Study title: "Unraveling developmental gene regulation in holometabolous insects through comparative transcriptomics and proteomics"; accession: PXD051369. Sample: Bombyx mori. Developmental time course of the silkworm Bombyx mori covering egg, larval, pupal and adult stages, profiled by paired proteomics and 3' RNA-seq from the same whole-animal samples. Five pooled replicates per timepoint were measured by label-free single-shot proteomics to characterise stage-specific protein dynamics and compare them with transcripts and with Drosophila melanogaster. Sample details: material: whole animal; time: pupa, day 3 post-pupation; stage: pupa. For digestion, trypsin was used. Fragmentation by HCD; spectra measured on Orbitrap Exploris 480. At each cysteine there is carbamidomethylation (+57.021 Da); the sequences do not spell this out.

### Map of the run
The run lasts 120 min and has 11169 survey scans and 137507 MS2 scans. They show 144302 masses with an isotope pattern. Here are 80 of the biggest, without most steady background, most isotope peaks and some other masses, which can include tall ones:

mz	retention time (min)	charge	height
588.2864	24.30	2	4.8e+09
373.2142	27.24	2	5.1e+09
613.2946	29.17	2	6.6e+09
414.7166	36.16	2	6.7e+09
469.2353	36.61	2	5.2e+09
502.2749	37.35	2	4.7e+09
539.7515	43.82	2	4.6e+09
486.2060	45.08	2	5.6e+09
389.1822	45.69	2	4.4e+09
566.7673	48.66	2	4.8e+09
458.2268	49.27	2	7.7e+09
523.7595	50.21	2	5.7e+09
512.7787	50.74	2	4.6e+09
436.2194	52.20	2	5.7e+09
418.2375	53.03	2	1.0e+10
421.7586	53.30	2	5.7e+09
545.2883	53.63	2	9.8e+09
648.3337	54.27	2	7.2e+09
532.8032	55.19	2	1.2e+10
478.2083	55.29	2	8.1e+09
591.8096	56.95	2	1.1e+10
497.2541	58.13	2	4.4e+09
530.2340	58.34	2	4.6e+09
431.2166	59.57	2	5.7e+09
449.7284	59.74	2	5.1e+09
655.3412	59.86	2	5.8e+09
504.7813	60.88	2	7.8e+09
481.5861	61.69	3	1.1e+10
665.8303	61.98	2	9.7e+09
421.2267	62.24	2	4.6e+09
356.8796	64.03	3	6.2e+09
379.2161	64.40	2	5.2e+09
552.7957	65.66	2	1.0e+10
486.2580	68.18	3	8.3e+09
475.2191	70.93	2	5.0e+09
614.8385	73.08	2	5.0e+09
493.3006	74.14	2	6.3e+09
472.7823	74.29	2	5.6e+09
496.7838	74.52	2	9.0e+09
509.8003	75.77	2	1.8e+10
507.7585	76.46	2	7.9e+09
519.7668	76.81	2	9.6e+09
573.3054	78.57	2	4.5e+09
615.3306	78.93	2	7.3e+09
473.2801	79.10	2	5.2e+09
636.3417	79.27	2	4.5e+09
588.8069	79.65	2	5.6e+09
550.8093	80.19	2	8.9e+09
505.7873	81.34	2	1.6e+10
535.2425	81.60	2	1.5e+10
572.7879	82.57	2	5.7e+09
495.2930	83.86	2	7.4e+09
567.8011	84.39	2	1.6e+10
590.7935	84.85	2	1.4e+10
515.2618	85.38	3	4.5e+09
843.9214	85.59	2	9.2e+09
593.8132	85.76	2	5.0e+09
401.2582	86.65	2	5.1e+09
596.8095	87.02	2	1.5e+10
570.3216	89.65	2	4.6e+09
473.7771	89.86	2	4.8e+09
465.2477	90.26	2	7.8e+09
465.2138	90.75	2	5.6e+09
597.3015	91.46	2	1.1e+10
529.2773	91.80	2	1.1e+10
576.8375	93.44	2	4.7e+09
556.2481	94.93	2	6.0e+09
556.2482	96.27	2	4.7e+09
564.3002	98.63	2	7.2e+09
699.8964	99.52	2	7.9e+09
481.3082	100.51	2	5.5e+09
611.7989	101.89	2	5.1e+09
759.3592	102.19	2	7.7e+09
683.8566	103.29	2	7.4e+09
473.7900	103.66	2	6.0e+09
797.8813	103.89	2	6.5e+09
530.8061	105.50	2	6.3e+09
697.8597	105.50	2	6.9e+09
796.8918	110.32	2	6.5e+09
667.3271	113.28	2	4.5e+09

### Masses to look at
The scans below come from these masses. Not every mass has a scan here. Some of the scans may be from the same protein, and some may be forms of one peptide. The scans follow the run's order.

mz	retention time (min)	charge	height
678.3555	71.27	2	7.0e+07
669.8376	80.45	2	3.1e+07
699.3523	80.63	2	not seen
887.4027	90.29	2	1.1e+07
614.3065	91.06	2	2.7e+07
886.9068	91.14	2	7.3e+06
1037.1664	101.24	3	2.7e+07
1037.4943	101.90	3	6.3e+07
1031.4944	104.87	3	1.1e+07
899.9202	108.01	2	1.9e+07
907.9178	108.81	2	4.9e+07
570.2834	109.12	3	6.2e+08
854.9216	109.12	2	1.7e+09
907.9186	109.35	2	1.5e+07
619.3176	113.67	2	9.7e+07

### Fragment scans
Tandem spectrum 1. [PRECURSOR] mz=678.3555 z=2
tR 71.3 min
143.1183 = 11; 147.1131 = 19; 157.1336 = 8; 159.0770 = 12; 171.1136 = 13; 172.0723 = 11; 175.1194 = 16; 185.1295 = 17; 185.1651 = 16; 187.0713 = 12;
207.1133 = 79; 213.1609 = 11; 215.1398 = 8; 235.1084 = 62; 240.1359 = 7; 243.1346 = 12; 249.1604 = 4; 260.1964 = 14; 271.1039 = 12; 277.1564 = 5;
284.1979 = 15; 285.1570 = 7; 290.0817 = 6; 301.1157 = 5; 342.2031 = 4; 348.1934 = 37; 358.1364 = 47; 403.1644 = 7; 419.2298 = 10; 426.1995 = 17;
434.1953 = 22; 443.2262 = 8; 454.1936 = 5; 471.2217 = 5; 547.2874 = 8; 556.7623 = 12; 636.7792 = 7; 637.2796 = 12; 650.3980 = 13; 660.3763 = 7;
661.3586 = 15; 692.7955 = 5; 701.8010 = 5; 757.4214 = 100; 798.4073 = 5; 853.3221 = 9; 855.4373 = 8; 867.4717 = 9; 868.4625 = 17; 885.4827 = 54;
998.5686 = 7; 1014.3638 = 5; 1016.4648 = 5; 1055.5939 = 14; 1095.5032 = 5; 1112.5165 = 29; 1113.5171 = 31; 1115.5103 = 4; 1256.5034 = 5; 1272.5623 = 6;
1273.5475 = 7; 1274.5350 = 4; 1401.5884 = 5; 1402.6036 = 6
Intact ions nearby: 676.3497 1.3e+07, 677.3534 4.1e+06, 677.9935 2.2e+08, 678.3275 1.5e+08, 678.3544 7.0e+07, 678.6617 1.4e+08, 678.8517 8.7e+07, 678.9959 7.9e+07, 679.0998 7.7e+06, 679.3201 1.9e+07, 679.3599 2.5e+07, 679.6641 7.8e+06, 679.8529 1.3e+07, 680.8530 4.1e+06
Matches:
- DANGIQPLIGSDR	probable, 90%
Source protein: 30K protein 24 (101735775, H9B457)
Assigned peaks:
m/z 757.4214: y7
m/z 885.4827: y8
m/z 358.1364: b4
m/z 434.1953: y4
m/z 868.4625: y8-NH3
m/z 175.1194: y1
m/z 284.1979: LIG internal
m/z 1055.5939: y10
m/z 187.0713: b2
m/z 159.0770: a2
m/z 867.4717: y8-H2O
m/z 443.2262: a5
m/z 547.2874: y5
m/z 998.5686: y9
m/z 660.3763: y6
m/z 285.1570: NGI internal
m/z 301.1157: b3
m/z 454.1936: b5-NH3
m/z 471.2217: b5
Probable second peptide in the scan: AYLAVIECPCGHSANEIK (3+, m/z 677.99): y1 147.1131, b2 235.1084, y2 260.1964, b3 348.1934, b4 419.2298, y6 661.3586, y8 855.4373, y10 1112.5165, y12 1401.5884

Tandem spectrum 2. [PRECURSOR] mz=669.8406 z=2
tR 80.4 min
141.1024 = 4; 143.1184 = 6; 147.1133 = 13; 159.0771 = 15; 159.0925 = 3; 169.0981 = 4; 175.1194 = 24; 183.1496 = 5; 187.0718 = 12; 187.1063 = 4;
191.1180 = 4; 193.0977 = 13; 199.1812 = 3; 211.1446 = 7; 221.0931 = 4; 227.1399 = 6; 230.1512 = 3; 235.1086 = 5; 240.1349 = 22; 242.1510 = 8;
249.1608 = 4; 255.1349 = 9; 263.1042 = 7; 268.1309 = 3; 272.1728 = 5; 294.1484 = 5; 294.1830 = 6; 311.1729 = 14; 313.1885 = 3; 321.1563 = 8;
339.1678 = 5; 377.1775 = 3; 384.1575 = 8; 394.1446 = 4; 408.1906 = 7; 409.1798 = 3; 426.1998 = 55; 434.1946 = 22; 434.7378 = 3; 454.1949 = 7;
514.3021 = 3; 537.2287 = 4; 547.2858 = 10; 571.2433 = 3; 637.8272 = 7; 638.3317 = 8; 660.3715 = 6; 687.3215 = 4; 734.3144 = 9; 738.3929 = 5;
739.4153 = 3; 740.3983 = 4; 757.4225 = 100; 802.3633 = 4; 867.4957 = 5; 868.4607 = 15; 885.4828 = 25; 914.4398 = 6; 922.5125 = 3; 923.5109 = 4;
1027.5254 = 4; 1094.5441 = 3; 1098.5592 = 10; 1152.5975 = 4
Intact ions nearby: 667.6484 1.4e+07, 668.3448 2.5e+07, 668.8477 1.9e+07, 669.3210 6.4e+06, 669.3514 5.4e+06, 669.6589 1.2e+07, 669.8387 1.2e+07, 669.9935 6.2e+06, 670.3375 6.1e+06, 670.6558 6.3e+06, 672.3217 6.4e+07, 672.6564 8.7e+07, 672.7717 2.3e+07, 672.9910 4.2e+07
Against scan 1, this peptide measures about 17.03 Da lighter. Shared peaks include that scan's b2, y1, y5, y6, y7 and y8. Moved by the same mass: that scan's b5 to 454.1949.
Matches:
- DAN(-17.03)GIQPLIGSDR	favoured, 70%
- something else	outside chance, 30%
Source protein: 30K protein 24 (101735775, H9B457), if the peptide is right
Assigned peaks:
m/z 757.4225: y7
m/z 426.1998: a5
m/z 885.4828: y8
m/z 175.1194: y1
m/z 868.4607: y8-NH3
m/z 159.0771: a2
m/z 187.0718: b2
m/z 547.2858: y5
m/z 242.1510: IQ internal
m/z 454.1949: b5
m/z 211.1446: PL internal
m/z 660.3715: y6
m/z 183.1496: PL-CO internal
m/z 339.1678: AN(-17.03)GI internal
m/z 1152.5975: y11
m/z 740.3983: y7-NH3
m/z 739.4153: y7-H2O
m/z 268.1309: N(-17.03)GI internal
m/z 377.1775: y3

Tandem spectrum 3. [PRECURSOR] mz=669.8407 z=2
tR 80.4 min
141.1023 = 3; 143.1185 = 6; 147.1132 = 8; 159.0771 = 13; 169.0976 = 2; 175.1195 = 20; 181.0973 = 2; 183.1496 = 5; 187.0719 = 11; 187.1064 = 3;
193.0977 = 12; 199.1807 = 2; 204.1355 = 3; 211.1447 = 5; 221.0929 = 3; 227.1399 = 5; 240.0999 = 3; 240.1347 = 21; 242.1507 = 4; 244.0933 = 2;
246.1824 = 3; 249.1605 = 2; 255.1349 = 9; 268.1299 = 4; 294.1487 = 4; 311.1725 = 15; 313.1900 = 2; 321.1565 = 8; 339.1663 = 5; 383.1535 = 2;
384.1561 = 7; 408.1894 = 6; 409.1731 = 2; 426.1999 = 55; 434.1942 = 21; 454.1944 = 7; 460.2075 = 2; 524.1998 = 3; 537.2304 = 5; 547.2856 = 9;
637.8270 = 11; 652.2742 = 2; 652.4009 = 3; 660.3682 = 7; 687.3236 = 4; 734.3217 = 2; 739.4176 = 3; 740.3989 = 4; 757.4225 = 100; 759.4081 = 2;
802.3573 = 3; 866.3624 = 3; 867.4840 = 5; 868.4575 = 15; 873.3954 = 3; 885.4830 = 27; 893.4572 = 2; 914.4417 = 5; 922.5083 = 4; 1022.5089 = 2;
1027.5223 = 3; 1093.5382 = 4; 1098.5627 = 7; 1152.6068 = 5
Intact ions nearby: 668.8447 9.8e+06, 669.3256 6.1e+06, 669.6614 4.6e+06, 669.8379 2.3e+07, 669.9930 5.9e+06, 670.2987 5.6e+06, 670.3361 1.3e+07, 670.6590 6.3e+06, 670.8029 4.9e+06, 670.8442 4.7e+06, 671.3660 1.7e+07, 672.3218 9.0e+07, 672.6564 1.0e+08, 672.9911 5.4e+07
Relative to scan 1, this peptide measures about 17.03 Da lighter. Recurring here: scan 1's b2, y1, y5, y6, y7 and y8. Moved by the same mass: scan 1's b5 to 454.1944.
Matches:
- DAN(-17.03)GIQPLIGSDR	favoured, 70%
- something else	outside chance, 30%
Source protein: 30K protein 24 (101735775, H9B457), if the peptide is right
Assigned peaks:
m/z 757.4225: y7
m/z 426.1999: a5
m/z 885.4830: y8
m/z 175.1195: y1
m/z 868.4575: y8-NH3
m/z 159.0771: a2
m/z 187.0719: b2
m/z 547.2856: y5
m/z 454.1944: b5
m/z 660.3682: y6
m/z 183.1496: PL-CO internal
m/z 211.1447: PL internal
m/z 339.1663: AN(-17.03)GI internal
m/z 1152.6068: y11
m/z 268.1299: N(-17.03)GI internal
m/z 740.3989: y7-NH3
m/z 242.1507: IQ internal
m/z 739.4176: y7-H2O

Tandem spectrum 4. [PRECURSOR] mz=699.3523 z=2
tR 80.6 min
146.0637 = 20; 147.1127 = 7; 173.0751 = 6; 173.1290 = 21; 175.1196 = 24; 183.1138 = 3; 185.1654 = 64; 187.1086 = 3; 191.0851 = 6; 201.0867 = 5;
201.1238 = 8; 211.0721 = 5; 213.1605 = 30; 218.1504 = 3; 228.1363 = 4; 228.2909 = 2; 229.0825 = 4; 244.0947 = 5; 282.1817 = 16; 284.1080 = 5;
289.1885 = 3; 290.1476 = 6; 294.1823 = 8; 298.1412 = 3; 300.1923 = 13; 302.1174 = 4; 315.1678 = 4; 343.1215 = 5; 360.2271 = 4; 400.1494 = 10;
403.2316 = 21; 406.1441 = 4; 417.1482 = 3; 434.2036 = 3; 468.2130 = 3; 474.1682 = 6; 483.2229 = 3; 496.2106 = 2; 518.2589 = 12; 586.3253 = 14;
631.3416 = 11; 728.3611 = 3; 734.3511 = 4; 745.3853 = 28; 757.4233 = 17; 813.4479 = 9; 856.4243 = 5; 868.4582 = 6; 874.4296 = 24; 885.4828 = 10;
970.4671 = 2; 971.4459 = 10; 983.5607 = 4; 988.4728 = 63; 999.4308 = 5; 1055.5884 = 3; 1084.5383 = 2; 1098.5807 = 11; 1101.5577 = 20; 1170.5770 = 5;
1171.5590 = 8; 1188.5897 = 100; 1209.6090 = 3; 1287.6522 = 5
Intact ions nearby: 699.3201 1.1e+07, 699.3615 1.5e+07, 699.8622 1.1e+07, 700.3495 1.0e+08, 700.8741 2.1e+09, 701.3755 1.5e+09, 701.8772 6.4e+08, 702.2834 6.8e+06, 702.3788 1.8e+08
Matches:
- (+42.01)-DANGIQPLIGSDR	outside chance, 35%
- something else	favoured, 65%
Source protein: 30K protein 24 (101735775, H9B457), if the peptide is right
Assigned peaks:
m/z 175.1196: y1
m/z 757.4233: y7
m/z 400.1494: b4
m/z 885.4828: y8
m/z 290.1476: y2
m/z 868.4582: y8-NH3
m/z 201.0867: a2
m/z 211.0721: b2-H2O
m/z 229.0825: b2
m/z 434.2036: y4
m/z 1055.5884: y10
m/z 496.2106: b5-NH3

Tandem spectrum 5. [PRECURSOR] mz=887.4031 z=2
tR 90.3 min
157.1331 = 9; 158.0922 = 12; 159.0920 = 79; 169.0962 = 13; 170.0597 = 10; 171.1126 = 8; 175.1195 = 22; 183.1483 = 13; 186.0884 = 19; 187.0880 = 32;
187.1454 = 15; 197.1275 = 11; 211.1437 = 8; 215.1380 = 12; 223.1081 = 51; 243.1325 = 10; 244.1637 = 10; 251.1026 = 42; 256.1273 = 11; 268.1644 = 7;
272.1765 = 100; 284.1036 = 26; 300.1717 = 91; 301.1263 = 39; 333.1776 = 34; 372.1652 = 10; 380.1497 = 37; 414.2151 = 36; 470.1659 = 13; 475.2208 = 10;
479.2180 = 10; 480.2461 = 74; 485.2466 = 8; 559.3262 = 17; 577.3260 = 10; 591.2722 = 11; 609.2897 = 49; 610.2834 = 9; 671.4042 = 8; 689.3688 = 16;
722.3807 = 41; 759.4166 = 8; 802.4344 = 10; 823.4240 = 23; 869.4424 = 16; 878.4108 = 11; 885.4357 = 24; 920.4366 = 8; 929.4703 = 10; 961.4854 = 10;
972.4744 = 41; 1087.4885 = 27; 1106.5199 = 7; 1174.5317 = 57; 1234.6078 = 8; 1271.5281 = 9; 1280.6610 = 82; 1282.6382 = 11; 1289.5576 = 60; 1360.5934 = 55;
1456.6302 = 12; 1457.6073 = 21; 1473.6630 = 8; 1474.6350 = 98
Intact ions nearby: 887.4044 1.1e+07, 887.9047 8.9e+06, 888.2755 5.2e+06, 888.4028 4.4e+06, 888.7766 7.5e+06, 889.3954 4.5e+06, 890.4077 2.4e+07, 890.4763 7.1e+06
Matches:
- IWNADSN(+0.98)SYLEFGEK	secure, 99%
Source protein: 30K protein 24 (101735775, H9B457)
Assigned peaks:
m/z 272.1765: a2
m/z 1474.6350: y13
m/z 300.1717: b2
m/z 159.0920: immonium W
m/z 480.2461: y4
m/z 1289.5576: y11
m/z 1174.5317: y10
m/z 1360.5934: y12
m/z 223.1081: SY-CO internal
m/z 609.2897: y5
m/z 251.1026: SY internal
m/z 722.3807: y6
m/z 972.4744: y8
m/z 414.2151: b3
m/z 333.1776: y3
m/z 1087.4885: y9
m/z 885.4357: y7
m/z 1457.6073: y13-NH3
m/z 186.0884: NA internal
m/z 215.1380: LE-CO internal
m/z 158.0922: NA-CO internal
m/z 1456.6302: y13-H2O
m/z 479.2180: N(+0.98)SYL internal
m/z 372.1652: WNA internal
m/z 243.1325: LE internal
m/z 485.2466: b4

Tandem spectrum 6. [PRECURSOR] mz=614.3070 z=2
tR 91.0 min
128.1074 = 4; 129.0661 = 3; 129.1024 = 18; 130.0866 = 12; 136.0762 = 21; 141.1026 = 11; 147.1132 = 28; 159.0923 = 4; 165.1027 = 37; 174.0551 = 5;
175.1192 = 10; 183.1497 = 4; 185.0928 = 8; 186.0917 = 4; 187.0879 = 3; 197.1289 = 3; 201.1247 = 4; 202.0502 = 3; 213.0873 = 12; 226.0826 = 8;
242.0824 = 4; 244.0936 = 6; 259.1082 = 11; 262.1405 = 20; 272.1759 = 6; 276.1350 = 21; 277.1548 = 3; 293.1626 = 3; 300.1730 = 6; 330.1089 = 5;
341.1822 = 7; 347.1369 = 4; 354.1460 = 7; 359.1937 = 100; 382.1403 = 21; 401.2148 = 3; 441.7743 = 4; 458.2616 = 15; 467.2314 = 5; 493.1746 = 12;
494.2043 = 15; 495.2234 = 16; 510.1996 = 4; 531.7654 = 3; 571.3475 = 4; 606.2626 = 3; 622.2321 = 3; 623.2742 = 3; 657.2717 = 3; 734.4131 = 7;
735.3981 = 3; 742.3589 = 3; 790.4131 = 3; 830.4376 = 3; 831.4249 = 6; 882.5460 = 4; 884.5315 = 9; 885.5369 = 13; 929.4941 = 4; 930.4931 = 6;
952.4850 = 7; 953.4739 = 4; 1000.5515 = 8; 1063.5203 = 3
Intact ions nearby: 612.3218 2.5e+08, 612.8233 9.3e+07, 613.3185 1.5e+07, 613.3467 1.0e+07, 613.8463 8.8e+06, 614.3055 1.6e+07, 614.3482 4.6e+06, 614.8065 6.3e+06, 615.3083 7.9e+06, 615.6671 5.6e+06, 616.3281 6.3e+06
Matches:
- FQW(+31.99)YLVPDK	probable, 90%
Source protein: 30K protein 24 (101735775, H9B457)
Assigned peaks:
m/z 359.1937: y3
m/z 147.1132: y1
m/z 136.0762: immonium Y
m/z 276.1350: b2
m/z 382.1403: W(+31.99)Y internal
m/z 262.1405: y2
m/z 129.1024: y1-H2O
m/z 495.2234: W(+31.99)YL internal
m/z 494.2043: b3
m/z 458.2616: y4
m/z 213.0873: PD internal
m/z 130.0866: y1-NH3
m/z 259.1082: b2-NH3
m/z 185.0928: PD-CO internal
m/z 341.1822: y3-H2O
m/z 952.4850: y7
m/z 354.1460: W(+31.99)Y-CO internal
m/z 734.4131: y6
m/z 510.1996: QW(+31.99)Y internal
m/z 347.1369: QW(+31.99) internal
m/z 159.0923: immonium W
m/z 571.3475: y5
m/z 277.1548: YL internal
m/z 197.1289: VP internal
m/z 657.2717: b4
m/z 531.7654: y8-H2O++
m/z 1063.5203: y8-NH3

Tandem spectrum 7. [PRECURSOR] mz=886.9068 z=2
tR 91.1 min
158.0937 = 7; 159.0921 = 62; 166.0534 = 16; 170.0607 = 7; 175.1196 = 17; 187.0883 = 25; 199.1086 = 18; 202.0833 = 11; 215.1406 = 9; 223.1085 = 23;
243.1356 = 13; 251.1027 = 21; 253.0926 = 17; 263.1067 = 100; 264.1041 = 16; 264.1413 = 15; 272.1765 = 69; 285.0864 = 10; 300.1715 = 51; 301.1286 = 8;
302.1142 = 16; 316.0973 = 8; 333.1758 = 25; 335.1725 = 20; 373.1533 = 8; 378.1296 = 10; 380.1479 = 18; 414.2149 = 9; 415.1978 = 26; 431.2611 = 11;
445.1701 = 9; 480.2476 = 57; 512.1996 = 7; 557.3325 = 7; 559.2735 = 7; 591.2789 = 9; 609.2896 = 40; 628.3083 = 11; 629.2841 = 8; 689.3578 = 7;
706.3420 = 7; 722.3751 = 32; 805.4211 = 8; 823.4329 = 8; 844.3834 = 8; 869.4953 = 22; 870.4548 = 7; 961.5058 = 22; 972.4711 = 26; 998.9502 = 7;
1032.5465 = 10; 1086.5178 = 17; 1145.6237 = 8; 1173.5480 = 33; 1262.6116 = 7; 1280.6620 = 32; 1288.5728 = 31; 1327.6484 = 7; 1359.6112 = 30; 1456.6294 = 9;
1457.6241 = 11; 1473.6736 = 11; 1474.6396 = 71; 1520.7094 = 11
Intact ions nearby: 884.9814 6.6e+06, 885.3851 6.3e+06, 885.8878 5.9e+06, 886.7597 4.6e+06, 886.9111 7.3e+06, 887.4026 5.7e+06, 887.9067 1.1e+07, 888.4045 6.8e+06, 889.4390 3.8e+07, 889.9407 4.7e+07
Relative to scan 5, the neutral mass is about 0.99 Da lighter. Shared peaks include that scan's b2, b3, y3, y4, y5, y6 and y8. Shifted by that mass: scan 5's y9 to 1086.5178, y10 to 1173.5480, y11 to 1288.5728, y12 to 1359.6112.
Matches:
- IWNADSNSYLEFGEK	probable, 90%
Source protein: 30K protein 24 (101735775, H9B457)
Assigned peaks:
m/z 272.1765: a2
m/z 159.0921: immonium W
m/z 480.2476: y4
m/z 300.1715: b2
m/z 609.2896: y5
m/z 1173.5480: y10
m/z 722.3751: y6
m/z 1288.5728: y11
m/z 1359.6112: y12
m/z 972.4711: y8
m/z 333.1758: y3
m/z 223.1085: SY-CO internal
m/z 251.1027: SY internal
m/z 1086.5178: y9
m/z 243.1356: LE internal
m/z 1457.6241: y13-NH3 isotope
m/z 202.0833: SN internal
m/z 1456.6294: y13-NH3
m/z 414.2149: b3
m/z 215.1406: LE-CO internal
m/z 591.2789: y5-H2O
m/z 301.1286: WN internal

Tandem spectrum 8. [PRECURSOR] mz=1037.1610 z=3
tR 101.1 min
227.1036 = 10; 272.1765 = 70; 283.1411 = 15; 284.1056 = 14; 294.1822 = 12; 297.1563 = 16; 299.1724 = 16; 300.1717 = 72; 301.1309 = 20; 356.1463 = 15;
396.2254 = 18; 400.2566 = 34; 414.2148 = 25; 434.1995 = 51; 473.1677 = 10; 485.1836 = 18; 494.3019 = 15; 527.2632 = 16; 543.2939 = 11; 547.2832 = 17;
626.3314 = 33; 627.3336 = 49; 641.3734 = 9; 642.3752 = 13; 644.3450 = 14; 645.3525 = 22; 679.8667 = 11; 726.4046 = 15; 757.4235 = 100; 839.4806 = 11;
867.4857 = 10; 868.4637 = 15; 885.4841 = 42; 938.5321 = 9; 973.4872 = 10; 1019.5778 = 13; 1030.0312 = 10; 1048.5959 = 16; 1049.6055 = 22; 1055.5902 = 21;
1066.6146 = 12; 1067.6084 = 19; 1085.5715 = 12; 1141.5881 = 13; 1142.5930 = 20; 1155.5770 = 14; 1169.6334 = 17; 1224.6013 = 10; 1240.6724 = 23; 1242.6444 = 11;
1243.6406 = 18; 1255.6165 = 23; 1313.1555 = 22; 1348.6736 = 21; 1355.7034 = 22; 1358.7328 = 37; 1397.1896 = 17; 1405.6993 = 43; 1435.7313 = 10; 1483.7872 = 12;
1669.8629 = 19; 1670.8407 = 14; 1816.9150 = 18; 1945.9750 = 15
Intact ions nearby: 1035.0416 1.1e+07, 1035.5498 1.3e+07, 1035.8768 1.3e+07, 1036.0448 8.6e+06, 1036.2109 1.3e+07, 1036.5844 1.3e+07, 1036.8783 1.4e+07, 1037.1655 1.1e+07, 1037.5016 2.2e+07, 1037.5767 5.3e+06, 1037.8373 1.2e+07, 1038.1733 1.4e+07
Against scan 7, this peptide measures about 1336.66 Da heavier. The peaks in common include scan 7's b2 and b3. Moved by the same mass: scan 7's y3 to 1669.8629 (y16 here), y4 to 1816.9150 (y17 here), y5 to 1945.9750 (y18 here).
Matches:
- IWNADSNSYLEFGEKDANGIQPLIGSDR	probable, 90%
Source protein: 30K protein 24 (101735775, H9B457)
Assigned peaks:
m/z 757.4235: y7
m/z 300.1717: b2
m/z 272.1765: a2
m/z 434.1995: y4
m/z 885.4841: y8
m/z 414.2148: b3
m/z 1240.6724: y12
m/z 1255.6165: y23++
m/z 1355.7034: y13
m/z 1055.5902: y10
m/z 301.1309: WN internal
m/z 1669.8629: y16
m/z 396.2254: GIQP internal
m/z 1816.9150: y17
m/z 547.2832: y5
m/z 1169.6334: y11
m/z 299.1724: GIQ internal
m/z 868.4637: y8-NH3
m/z 1945.9750: y18
m/z 1483.7872: y14
m/z 973.4872: y18++
m/z 1030.0312: y19++

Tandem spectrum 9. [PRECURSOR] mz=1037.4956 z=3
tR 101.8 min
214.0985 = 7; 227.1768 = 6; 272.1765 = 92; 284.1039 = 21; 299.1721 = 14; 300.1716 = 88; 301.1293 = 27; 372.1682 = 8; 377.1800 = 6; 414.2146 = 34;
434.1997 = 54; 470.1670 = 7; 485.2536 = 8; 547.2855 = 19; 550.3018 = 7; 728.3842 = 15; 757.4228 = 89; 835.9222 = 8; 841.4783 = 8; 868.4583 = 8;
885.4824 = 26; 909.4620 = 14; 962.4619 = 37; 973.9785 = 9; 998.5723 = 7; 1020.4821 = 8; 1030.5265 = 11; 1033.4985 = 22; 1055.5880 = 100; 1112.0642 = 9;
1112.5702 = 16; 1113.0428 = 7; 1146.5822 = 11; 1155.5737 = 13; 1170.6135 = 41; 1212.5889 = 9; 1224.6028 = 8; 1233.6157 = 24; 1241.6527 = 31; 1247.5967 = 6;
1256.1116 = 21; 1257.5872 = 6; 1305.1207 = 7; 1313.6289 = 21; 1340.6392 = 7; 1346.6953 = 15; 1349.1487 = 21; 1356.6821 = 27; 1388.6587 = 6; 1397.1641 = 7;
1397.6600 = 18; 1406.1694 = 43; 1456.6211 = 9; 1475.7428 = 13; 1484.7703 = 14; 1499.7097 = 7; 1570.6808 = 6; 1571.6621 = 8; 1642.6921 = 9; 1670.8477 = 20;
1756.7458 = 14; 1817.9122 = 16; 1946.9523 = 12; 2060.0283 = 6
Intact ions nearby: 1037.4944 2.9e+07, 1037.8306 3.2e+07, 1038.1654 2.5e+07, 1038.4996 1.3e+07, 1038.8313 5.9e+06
Relative to scan 8, this peptide measures about 1.00 Da heavier. The peaks in common include scan 8's b2, b3, y4, y5, y7, y8 and y10. Moved by the same mass: that scan's y11 to 1170.6135, y12 to 1241.6527, y13 to 1356.6821, y14 to 1484.7703, y16 to 1670.8477.
Matches:
- IWNADSNSYLEFGEKDAN(+0.98)GIQPLIGSDR	secure, 99%
Source protein: 30K protein 24 (101735775, H9B457)
Assigned peaks:
m/z 1055.5880: y10
m/z 272.1765: a2
m/z 757.4228: y7
m/z 300.1716: b2
m/z 434.1997: y4
m/z 1406.1694: y26++
m/z 1170.6135: y11
m/z 414.2146: b3
m/z 1241.6527: y12
m/z 301.1293: WN internal
m/z 1356.6821: y13
m/z 885.4824: y8
m/z 1313.6289: y24++
m/z 1349.1487: y25++
m/z 1256.1116: y23++
m/z 1670.8477: y16
m/z 547.2855: y5
m/z 1397.6600: y26-NH3++
m/z 1112.5702: y20++ isotope
m/z 1817.9122: y17
m/z 909.4620: y17++
m/z 299.1721: GIQ internal
m/z 1484.7703: y14
m/z 1155.5737: y21++
m/z 1946.9523: y18
m/z 1030.5265: y19++
m/z 1146.5822: y21-H2O++
m/z 973.9785: y18++
m/z 1212.5889: y22++
m/z 1112.0642: y20++
m/z 485.2536: b4
m/z 372.1682: WNA internal
m/z 868.4583: y8-NH3
m/z 835.9222: y16++
m/z 998.5723: y9
m/z 1305.1207: y24-NH3++
m/z 1340.6392: y25-NH3++
m/z 1397.1641: y26-H2O++
m/z 2060.0283: y19
m/z 377.1800: y3
m/z 1247.5967: y23-NH3++
m/z 227.1768: LI internal

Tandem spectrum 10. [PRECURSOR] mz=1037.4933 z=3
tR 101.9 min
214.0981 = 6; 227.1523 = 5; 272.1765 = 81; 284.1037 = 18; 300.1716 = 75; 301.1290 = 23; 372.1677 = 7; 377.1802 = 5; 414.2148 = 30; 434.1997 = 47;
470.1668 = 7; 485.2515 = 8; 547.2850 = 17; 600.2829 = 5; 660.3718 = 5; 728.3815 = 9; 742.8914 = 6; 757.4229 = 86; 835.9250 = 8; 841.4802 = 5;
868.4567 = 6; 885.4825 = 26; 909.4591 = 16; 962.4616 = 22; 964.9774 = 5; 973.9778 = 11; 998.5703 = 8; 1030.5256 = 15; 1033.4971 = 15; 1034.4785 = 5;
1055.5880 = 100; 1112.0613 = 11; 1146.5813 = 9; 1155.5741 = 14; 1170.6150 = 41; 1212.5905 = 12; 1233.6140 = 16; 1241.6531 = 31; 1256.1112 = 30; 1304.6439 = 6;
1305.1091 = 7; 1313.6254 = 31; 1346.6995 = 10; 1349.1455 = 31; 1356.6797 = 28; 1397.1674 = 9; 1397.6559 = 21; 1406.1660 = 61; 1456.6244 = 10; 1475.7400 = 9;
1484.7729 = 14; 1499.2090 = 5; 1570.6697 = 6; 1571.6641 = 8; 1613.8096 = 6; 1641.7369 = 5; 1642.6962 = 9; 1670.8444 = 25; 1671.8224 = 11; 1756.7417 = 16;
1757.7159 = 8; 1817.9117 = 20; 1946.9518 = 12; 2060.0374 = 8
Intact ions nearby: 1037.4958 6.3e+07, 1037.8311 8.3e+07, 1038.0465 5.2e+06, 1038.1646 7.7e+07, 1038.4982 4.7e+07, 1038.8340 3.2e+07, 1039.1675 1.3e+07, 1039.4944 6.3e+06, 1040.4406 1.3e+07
Same precursor as scan 9 and at about the same time. Shared peaks include that scan's y19++, y20++, y21++, y22++, y23++, y24++, y25++ and y26++.
Matches:
- IWNADSNSYLEFGEKDAN(+0.98)GIQPLIGSDR	secure, 99%
Source protein: 30K protein 24 (101735775, H9B457)
Assigned peaks:
m/z 1055.5880: y10
m/z 757.4229: y7
m/z 272.1765: a2
m/z 300.1716: b2
m/z 1406.1660: y26++
m/z 434.1997: y4
m/z 1170.6150: y11
m/z 1313.6254: y24++
m/z 1241.6531: y12
m/z 1349.1455: y25++
m/z 1256.1112: y23++
m/z 414.2148: b3
m/z 1356.6797: y13
m/z 885.4825: y8
m/z 1670.8444: y16
m/z 301.1290: WN internal
m/z 1397.6559: y26-NH3++
m/z 1817.9117: y17
m/z 547.2850: y5
m/z 909.4591: y17++
m/z 1030.5256: y19++
m/z 1155.5741: y21++
m/z 1484.7729: y14
m/z 1212.5905: y22++
m/z 1946.9518: y18
m/z 1112.0613: y20++
m/z 973.9778: y18++
m/z 1397.1674: y26-H2O++
m/z 835.9250: y16++
m/z 2060.0374: y19
m/z 998.5703: y9
m/z 485.2515: b4
m/z 1305.1091: y24-NH3++
m/z 372.1677: WNA internal
m/z 742.8914: y14++
m/z 868.4567: y8-NH3
m/z 1613.8096: y15
m/z 1499.2090: y27++
m/z 600.2829: b5
m/z 377.1802: y3
m/z 964.9774: y18-H2O++
m/z 660.3718: y6

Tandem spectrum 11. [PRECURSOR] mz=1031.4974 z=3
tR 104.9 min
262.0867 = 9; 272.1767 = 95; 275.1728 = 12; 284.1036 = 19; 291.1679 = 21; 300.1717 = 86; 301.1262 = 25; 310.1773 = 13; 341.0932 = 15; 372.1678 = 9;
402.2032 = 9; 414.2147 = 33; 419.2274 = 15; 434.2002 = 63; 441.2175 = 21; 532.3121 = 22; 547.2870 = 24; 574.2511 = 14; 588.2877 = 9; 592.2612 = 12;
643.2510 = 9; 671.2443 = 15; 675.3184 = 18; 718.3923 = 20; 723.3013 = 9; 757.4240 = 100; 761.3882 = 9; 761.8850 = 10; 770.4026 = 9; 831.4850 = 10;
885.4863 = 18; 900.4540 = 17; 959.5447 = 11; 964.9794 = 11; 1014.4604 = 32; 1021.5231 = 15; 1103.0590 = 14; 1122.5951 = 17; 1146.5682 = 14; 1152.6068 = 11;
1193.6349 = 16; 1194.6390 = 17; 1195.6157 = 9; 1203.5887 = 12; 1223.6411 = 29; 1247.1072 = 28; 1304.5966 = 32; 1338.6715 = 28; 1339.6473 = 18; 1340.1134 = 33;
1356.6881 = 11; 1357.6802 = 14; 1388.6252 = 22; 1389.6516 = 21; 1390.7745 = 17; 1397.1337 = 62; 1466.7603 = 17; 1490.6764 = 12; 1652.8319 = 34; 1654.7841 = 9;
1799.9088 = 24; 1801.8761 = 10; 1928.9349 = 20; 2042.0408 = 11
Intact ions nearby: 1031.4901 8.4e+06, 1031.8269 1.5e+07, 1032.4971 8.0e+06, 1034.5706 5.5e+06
Compared with scan 8, this peptide measures about 16.99 Da lighter. The peaks in common include scan 8's b2, b3, y4, y5, y7 and y8. Moved by the same mass, divided by the ion's charge: that scan's y17 to 1799.9088, y18++ to 964.9794, y19++ to 1021.5231, y23++ to 1247.1072.
Matches:
- IWNADSNSYLEFGEKDAN(-17.03)GIQPLIGSDR	favoured, 70%
- something else	outside chance, 30%
Source protein: 30K protein 24 (101735775, H9B457), if the peptide is right
Assigned peaks:
m/z 757.4240: y7
m/z 272.1767: a2
m/z 300.1717: b2
m/z 434.2002: y4
m/z 1652.8319: y16
m/z 414.2147: b3
m/z 1304.5966: y24++
m/z 1223.6411: y12
m/z 1338.6715: y13
m/z 1247.1072: y23++
m/z 1799.9088: y17
m/z 547.2870: y5
m/z 1388.6252: y26-NH3++
m/z 1928.9349: y18
m/z 885.4863: y8
m/z 900.4540: y17++
m/z 1466.7603: y14
m/z 1021.5231: y19++
m/z 1146.5682: y21++
m/z 1103.0590: y20++
m/z 1203.5887: y22++
m/z 2042.0408: y19
m/z 1152.6068: y11
m/z 964.9794: y18++
m/z 372.1678: WNA internal

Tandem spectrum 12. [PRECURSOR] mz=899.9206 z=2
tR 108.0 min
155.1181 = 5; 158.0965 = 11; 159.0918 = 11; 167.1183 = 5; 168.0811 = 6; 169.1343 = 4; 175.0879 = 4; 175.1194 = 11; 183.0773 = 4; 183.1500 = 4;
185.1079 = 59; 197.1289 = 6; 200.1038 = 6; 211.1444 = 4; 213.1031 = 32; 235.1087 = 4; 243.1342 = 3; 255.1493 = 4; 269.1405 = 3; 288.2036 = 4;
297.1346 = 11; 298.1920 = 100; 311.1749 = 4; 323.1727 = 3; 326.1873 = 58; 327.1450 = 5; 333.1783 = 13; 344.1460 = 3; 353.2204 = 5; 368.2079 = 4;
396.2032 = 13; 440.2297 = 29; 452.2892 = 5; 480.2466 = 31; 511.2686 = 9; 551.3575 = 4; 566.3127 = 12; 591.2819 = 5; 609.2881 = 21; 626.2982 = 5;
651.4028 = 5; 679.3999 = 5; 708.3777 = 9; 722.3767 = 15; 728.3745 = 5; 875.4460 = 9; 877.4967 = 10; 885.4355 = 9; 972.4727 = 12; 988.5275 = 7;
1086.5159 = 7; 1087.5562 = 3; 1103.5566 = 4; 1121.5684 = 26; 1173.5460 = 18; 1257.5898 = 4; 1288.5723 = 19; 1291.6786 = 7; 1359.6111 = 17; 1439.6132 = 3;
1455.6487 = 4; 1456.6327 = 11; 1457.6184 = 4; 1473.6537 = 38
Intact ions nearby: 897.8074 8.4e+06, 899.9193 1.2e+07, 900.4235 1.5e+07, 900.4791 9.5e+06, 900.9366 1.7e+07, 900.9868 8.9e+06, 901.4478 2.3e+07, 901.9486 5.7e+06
Against scan 7, the neutral mass is about 26.03 Da heavier. Shared peaks include that scan's y4, y5, y6, y8, y9, y10, y11 and y12.
Matches:
- (+26.02)-IWNADSNSYLEFGEK	uncertain, 60%
- something else	uncertain, 40%
Source protein: 30K protein 24 (101735775, H9B457), if the peptide is right
Assigned peaks:
m/z 298.1920: a2
m/z 326.1873: b2
m/z 1473.6537: y13
m/z 480.2466: y4
m/z 440.2297: b3
m/z 609.2881: y5
m/z 1288.5723: y11
m/z 1173.5460: y10
m/z 1359.6111: y12
m/z 722.3767: y6
m/z 333.1783: y3
m/z 972.4727: y8
m/z 159.0918: immonium W
m/z 1456.6327: y13-NH3
m/z 885.4355: y7
m/z 511.2686: b4
m/z 1086.5159: y9
m/z 626.2982: b5
m/z 591.2819: y5-H2O
m/z 1455.6487: y13-H2O
m/z 243.1342: LE internal

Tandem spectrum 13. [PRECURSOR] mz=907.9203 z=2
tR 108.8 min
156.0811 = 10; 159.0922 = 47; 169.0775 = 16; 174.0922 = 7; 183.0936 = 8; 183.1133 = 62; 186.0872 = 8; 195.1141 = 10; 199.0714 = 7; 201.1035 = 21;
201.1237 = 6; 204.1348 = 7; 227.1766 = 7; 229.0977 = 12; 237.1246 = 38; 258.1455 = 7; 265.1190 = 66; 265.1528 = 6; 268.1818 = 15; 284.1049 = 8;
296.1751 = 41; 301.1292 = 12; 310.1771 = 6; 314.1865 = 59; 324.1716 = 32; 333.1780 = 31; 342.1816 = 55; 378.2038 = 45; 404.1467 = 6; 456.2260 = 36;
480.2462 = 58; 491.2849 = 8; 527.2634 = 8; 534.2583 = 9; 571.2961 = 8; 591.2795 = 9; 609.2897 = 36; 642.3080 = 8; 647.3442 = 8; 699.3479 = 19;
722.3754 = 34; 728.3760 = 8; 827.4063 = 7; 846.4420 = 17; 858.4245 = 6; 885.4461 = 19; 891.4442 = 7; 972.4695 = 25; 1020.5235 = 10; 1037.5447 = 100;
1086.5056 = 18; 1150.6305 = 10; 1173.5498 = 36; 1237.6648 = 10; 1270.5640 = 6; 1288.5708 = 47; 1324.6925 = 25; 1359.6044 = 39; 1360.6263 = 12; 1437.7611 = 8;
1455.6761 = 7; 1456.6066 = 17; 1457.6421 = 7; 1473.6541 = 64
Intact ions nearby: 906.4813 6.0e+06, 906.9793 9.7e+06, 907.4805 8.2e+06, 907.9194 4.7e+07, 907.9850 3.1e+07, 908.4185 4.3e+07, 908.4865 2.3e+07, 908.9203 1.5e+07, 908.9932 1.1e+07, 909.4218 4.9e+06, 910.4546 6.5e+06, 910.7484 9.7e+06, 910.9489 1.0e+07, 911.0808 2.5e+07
Compared with scan 7, this peptide measures about 42.03 Da heavier. Shared peaks include scan 7's y4, y5, y6, y8, y9, y10, y11 and y12.
Matches:
- (+42.01)-IWNADSNSYLEFGEK	uncertain, 60%
- something else	uncertain, 40%
Source protein: 30K protein 24 (101735775, H9B457), if the peptide is right
Assigned peaks:
m/z 1473.6541: y13
m/z 314.1865: a2
m/z 480.2462: y4
m/z 342.1816: b2
m/z 1288.5708: y11
m/z 159.0922: immonium W
m/z 1359.6044: y12
m/z 1173.5498: y10
m/z 456.2260: b3
m/z 609.2897: y5
m/z 722.3754: y6
m/z 324.1716: b2-H2O
m/z 333.1780: y3
m/z 972.4695: y8
m/z 885.4461: y7
m/z 1086.5056: y9
m/z 301.1292: WN internal
m/z 591.2795: y5-H2O
m/z 527.2634: b4
m/z 186.0872: NA internal
m/z 258.1455: y2-H2O
m/z 1270.5640: y11-H2O

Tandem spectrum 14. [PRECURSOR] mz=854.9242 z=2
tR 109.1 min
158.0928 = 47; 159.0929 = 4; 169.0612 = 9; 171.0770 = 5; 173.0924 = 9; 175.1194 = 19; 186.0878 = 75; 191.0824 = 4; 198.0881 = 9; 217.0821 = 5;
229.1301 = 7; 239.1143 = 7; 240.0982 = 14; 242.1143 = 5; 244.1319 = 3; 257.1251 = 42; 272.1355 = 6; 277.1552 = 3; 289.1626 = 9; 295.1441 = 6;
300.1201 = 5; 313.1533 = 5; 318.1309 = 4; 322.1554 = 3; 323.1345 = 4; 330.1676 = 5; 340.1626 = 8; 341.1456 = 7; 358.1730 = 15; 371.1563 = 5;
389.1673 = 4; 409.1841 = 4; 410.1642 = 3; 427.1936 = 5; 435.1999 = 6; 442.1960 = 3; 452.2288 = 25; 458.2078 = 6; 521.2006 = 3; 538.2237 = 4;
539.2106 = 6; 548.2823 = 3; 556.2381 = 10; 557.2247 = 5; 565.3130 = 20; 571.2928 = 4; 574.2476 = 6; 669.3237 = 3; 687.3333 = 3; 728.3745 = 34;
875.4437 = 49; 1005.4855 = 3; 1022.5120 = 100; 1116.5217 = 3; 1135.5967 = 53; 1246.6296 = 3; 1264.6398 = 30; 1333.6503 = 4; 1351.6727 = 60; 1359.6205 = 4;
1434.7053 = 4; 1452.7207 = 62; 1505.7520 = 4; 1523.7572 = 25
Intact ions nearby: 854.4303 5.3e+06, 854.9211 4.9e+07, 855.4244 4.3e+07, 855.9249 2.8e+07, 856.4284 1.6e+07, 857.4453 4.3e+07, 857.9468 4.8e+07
Matches:
- NAATSEIFFYIYNR	secure, 99%
Source protein: 30K protein 24 (101735775, H9B457)
Assigned peaks:
m/z 1022.5120: y7
m/z 186.0878: b2
m/z 1452.7207: y11
m/z 1351.6727: y10
m/z 1135.5967: y8
m/z 875.4437: y6
m/z 158.0928: a2
m/z 257.1251: b3
m/z 728.3745: y5
m/z 1264.6398: y9
m/z 1523.7572: y12
m/z 452.2288: y3
m/z 565.3130: y4
m/z 175.1194: y1
m/z 358.1730: b4
m/z 240.0982: b3-NH3
m/z 556.2381: b6-H2O
m/z 169.0612: b2-NH3
m/z 289.1626: y2
m/z 173.0924: AT internal
m/z 340.1626: b4-H2O
m/z 239.1143: b3-H2O
m/z 229.1301: a3
m/z 341.1456: b4-NH3
m/z 574.2476: b6
m/z 272.1355: y2-NH3
m/z 435.1999: y3-NH3
m/z 458.2078: FFY internal
m/z 295.1441: FF internal
m/z 300.1201: TSE-H2O internal
m/z 217.0821: SE internal
m/z 427.1936: b5-H2O
m/z 557.2247: b6-NH3
m/z 330.1676: SEI internal
m/z 318.1309: TSE internal
m/z 1434.7053: y11-H2O
m/z 389.1673: ATSE internal
m/z 1505.7520: y12-H2O
m/z 1333.6503: y10-H2O
m/z 571.2928: IFFY internal
m/z 687.3333: b7
m/z 1005.4855: y7-NH3
m/z 244.1319: AAT internal
m/z 1246.6296: y9-H2O
m/z 277.1552: YI internal
m/z 669.3237: b7-H2O
m/z 548.2823: y4-NH3

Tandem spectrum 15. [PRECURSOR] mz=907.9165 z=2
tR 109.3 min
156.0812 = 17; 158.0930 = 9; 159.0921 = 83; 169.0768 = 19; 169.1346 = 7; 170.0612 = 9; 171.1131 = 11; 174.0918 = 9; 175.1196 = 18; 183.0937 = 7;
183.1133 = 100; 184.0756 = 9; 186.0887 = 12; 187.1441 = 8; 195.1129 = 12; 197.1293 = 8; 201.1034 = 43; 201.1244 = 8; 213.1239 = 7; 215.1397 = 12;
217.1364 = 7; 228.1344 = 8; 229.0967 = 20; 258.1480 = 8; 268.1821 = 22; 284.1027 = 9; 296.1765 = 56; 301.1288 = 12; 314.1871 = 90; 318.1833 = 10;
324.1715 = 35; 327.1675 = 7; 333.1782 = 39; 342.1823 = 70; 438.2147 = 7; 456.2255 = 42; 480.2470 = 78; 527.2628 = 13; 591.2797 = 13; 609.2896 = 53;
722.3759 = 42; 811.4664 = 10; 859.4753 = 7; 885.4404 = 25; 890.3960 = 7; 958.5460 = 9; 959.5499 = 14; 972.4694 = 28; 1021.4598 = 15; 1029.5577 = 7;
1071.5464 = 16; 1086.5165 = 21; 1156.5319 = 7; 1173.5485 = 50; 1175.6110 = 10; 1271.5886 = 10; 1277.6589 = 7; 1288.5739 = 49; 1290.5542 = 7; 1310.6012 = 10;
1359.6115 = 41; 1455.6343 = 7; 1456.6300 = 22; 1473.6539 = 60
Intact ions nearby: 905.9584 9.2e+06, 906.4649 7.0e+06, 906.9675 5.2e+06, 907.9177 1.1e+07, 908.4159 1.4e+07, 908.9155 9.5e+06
Relative to scan 7, the neutral mass is about 42.02 Da heavier. Recurring here: scan 7's y4, y5, y6, y8, y9, y10, y11 and y12. Shifted by that mass: scan 7's b2 to 342.1823, b3 to 456.2255.
Matches:
- (+42.01)-IWNADSNSYLEFGEK	uncertain, 50%
- something else	uncertain, 50%
Source protein: 30K protein 24 (101735775, H9B457), if the peptide is right
Assigned peaks:
m/z 314.1871: a2
m/z 159.0921: immonium W
m/z 480.2470: y4
m/z 342.1823: b2
m/z 1473.6539: y13
m/z 609.2896: y5
m/z 1173.5485: y10
m/z 1288.5739: y11
m/z 722.3759: y6
m/z 456.2255: b3
m/z 1359.6115: y12
m/z 333.1782: y3
m/z 324.1715: b2-H2O
m/z 972.4694: y8
m/z 885.4404: y7
m/z 1456.6300: y13-NH3
m/z 1086.5165: y9
m/z 527.2628: b4
m/z 591.2797: y5-H2O
m/z 186.0887: NA internal
m/z 301.1288: WN internal
m/z 158.0930: NA-CO internal
m/z 258.1480: y2-H2O
m/z 438.2147: b3-H2O
m/z 1455.6343: y13-H2O

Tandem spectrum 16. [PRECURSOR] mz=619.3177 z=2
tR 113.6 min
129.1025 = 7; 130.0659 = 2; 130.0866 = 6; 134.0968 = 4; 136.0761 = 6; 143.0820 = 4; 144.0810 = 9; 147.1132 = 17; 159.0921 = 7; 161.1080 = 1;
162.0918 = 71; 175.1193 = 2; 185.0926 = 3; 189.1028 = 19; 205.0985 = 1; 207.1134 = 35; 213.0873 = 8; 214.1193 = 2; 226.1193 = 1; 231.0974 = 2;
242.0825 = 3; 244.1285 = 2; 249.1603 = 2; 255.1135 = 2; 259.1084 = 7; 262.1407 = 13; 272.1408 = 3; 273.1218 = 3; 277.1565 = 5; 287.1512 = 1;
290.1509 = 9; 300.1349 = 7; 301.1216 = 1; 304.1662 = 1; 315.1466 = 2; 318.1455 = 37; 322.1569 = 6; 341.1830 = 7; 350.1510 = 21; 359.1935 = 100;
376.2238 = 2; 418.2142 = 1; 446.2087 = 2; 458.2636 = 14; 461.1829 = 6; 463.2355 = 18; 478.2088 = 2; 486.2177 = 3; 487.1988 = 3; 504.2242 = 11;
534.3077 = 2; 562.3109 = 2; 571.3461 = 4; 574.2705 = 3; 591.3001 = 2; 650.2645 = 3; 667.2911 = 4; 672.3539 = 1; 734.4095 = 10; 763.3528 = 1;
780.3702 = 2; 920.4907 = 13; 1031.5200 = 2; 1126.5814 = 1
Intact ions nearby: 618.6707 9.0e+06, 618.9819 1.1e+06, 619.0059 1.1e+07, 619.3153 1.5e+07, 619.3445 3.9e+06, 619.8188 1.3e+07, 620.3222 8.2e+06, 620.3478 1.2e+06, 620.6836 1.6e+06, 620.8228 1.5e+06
Compared with scan 6, this peptide measures about 10.02 Da heavier. Shared peaks include scan 6's y1, y2, y3, y4, y5 and y6. Shifted by that mass: scan 6's b3 to 504.2242, b4 to 667.2911.
Matches:
- (+42.01)-FQWYLVPDK	favoured, 70%
- something else	outside chance, 30%
Source protein: 30K protein 24 (101735775, H9B457), if the peptide is right
Assigned peaks:
m/z 359.1935: y3
m/z 162.0918: a1
m/z 318.1455: b2
m/z 350.1510: WY internal
m/z 463.2355: WYL internal
m/z 147.1132: y1
m/z 458.2636: y4
m/z 262.1407: y2
m/z 920.4907: y7
m/z 504.2242: b3
m/z 734.4095: y6
m/z 290.1509: a2
m/z 213.0873: PD internal
m/z 300.1349: b2-H2O
m/z 341.1830: y3-H2O
m/z 129.1025: y1-H2O
m/z 159.0921: immonium W
m/z 322.1569: WY-CO internal
m/z 130.0866: y1-NH3
m/z 136.0761: immonium Y
m/z 277.1565: YL internal
m/z 571.3461: y5
m/z 667.2911: b4
m/z 185.0926: PD-CO internal
m/z 650.2645: b4-NH3
m/z 487.1988: b3-NH3
m/z 486.2177: b3-H2O
m/z 1031.5200: y8-NH3
m/z 244.1285: y2-H2O
m/z 315.1466: QW internal
m/z 780.3702: b5
m/z 249.1603: YL-CO internal
m/z 478.2088: QWY internal
m/z 376.2238: YLV internal
m/z 763.3528: b5-NH3
m/z 301.1216: b2-NH3
m/z 287.1512: QW-CO internal

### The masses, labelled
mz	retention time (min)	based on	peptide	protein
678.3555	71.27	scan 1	DANGIQPLIGSDR	30K protein 24 (H9B457)
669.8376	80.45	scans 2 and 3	DAN(-17.03)GIQPLIGSDR (uncertain)	30K protein 24 (H9B457), if the peptide is right
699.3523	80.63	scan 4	(+42.01)-DANGIQPLIGSDR (only a guess)	30K protein 24 (H9B457), if the peptide is right
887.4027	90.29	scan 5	IWNADSN(+0.98)SYLEFGEK	30K protein 24 (H9B457)
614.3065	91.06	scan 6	FQW(+31.99)YLVPDK	30K protein 24 (H9B457)
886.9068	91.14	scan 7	IWNADSNSYLEFGEK	30K protein 24 (H9B457)
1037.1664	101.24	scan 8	IWNADSNSYLEFGEKDANGIQPLIGSDR	30K protein 24 (H9B457)
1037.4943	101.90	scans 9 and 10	IWNADSNSYLEFGEKDAN(+0.98)GIQPLIGSDR	30K protein 24 (H9B457)
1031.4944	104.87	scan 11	IWNADSNSYLEFGEKDAN(-17.03)GIQPLIGSDR (uncertain)	30K protein 24 (H9B457), if the peptide is right
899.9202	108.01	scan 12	(+26.02)-IWNADSNSYLEFGEK (uncertain)	30K protein 24 (H9B457), if the peptide is right
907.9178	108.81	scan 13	(+42.01)-IWNADSNSYLEFGEK (uncertain)	30K protein 24 (H9B457), if the peptide is right
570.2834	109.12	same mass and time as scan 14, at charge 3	NAATSEIFFYIYNR	30K protein 24 (H9B457)
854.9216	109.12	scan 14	NAATSEIFFYIYNR	30K protein 24 (H9B457)
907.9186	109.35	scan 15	(+42.01)-IWNADSNSYLEFGEK (uncertain)	30K protein 24 (H9B457), if the peptide is right
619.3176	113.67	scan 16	(+42.01)-FQWYLVPDK (uncertain)	30K protein 24 (H9B457), if the peptide is right

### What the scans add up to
- Scans 1, 5, 6, 7, 8, 9, 10 and 14: 5 peptides of 30K protein 24 (101735775, H9B457). These scans cover residues 148-175 and 181-203 of its 244 residues. Scans 2, 3, 4, 11, 12, 13, 15 and 16 may belong here too.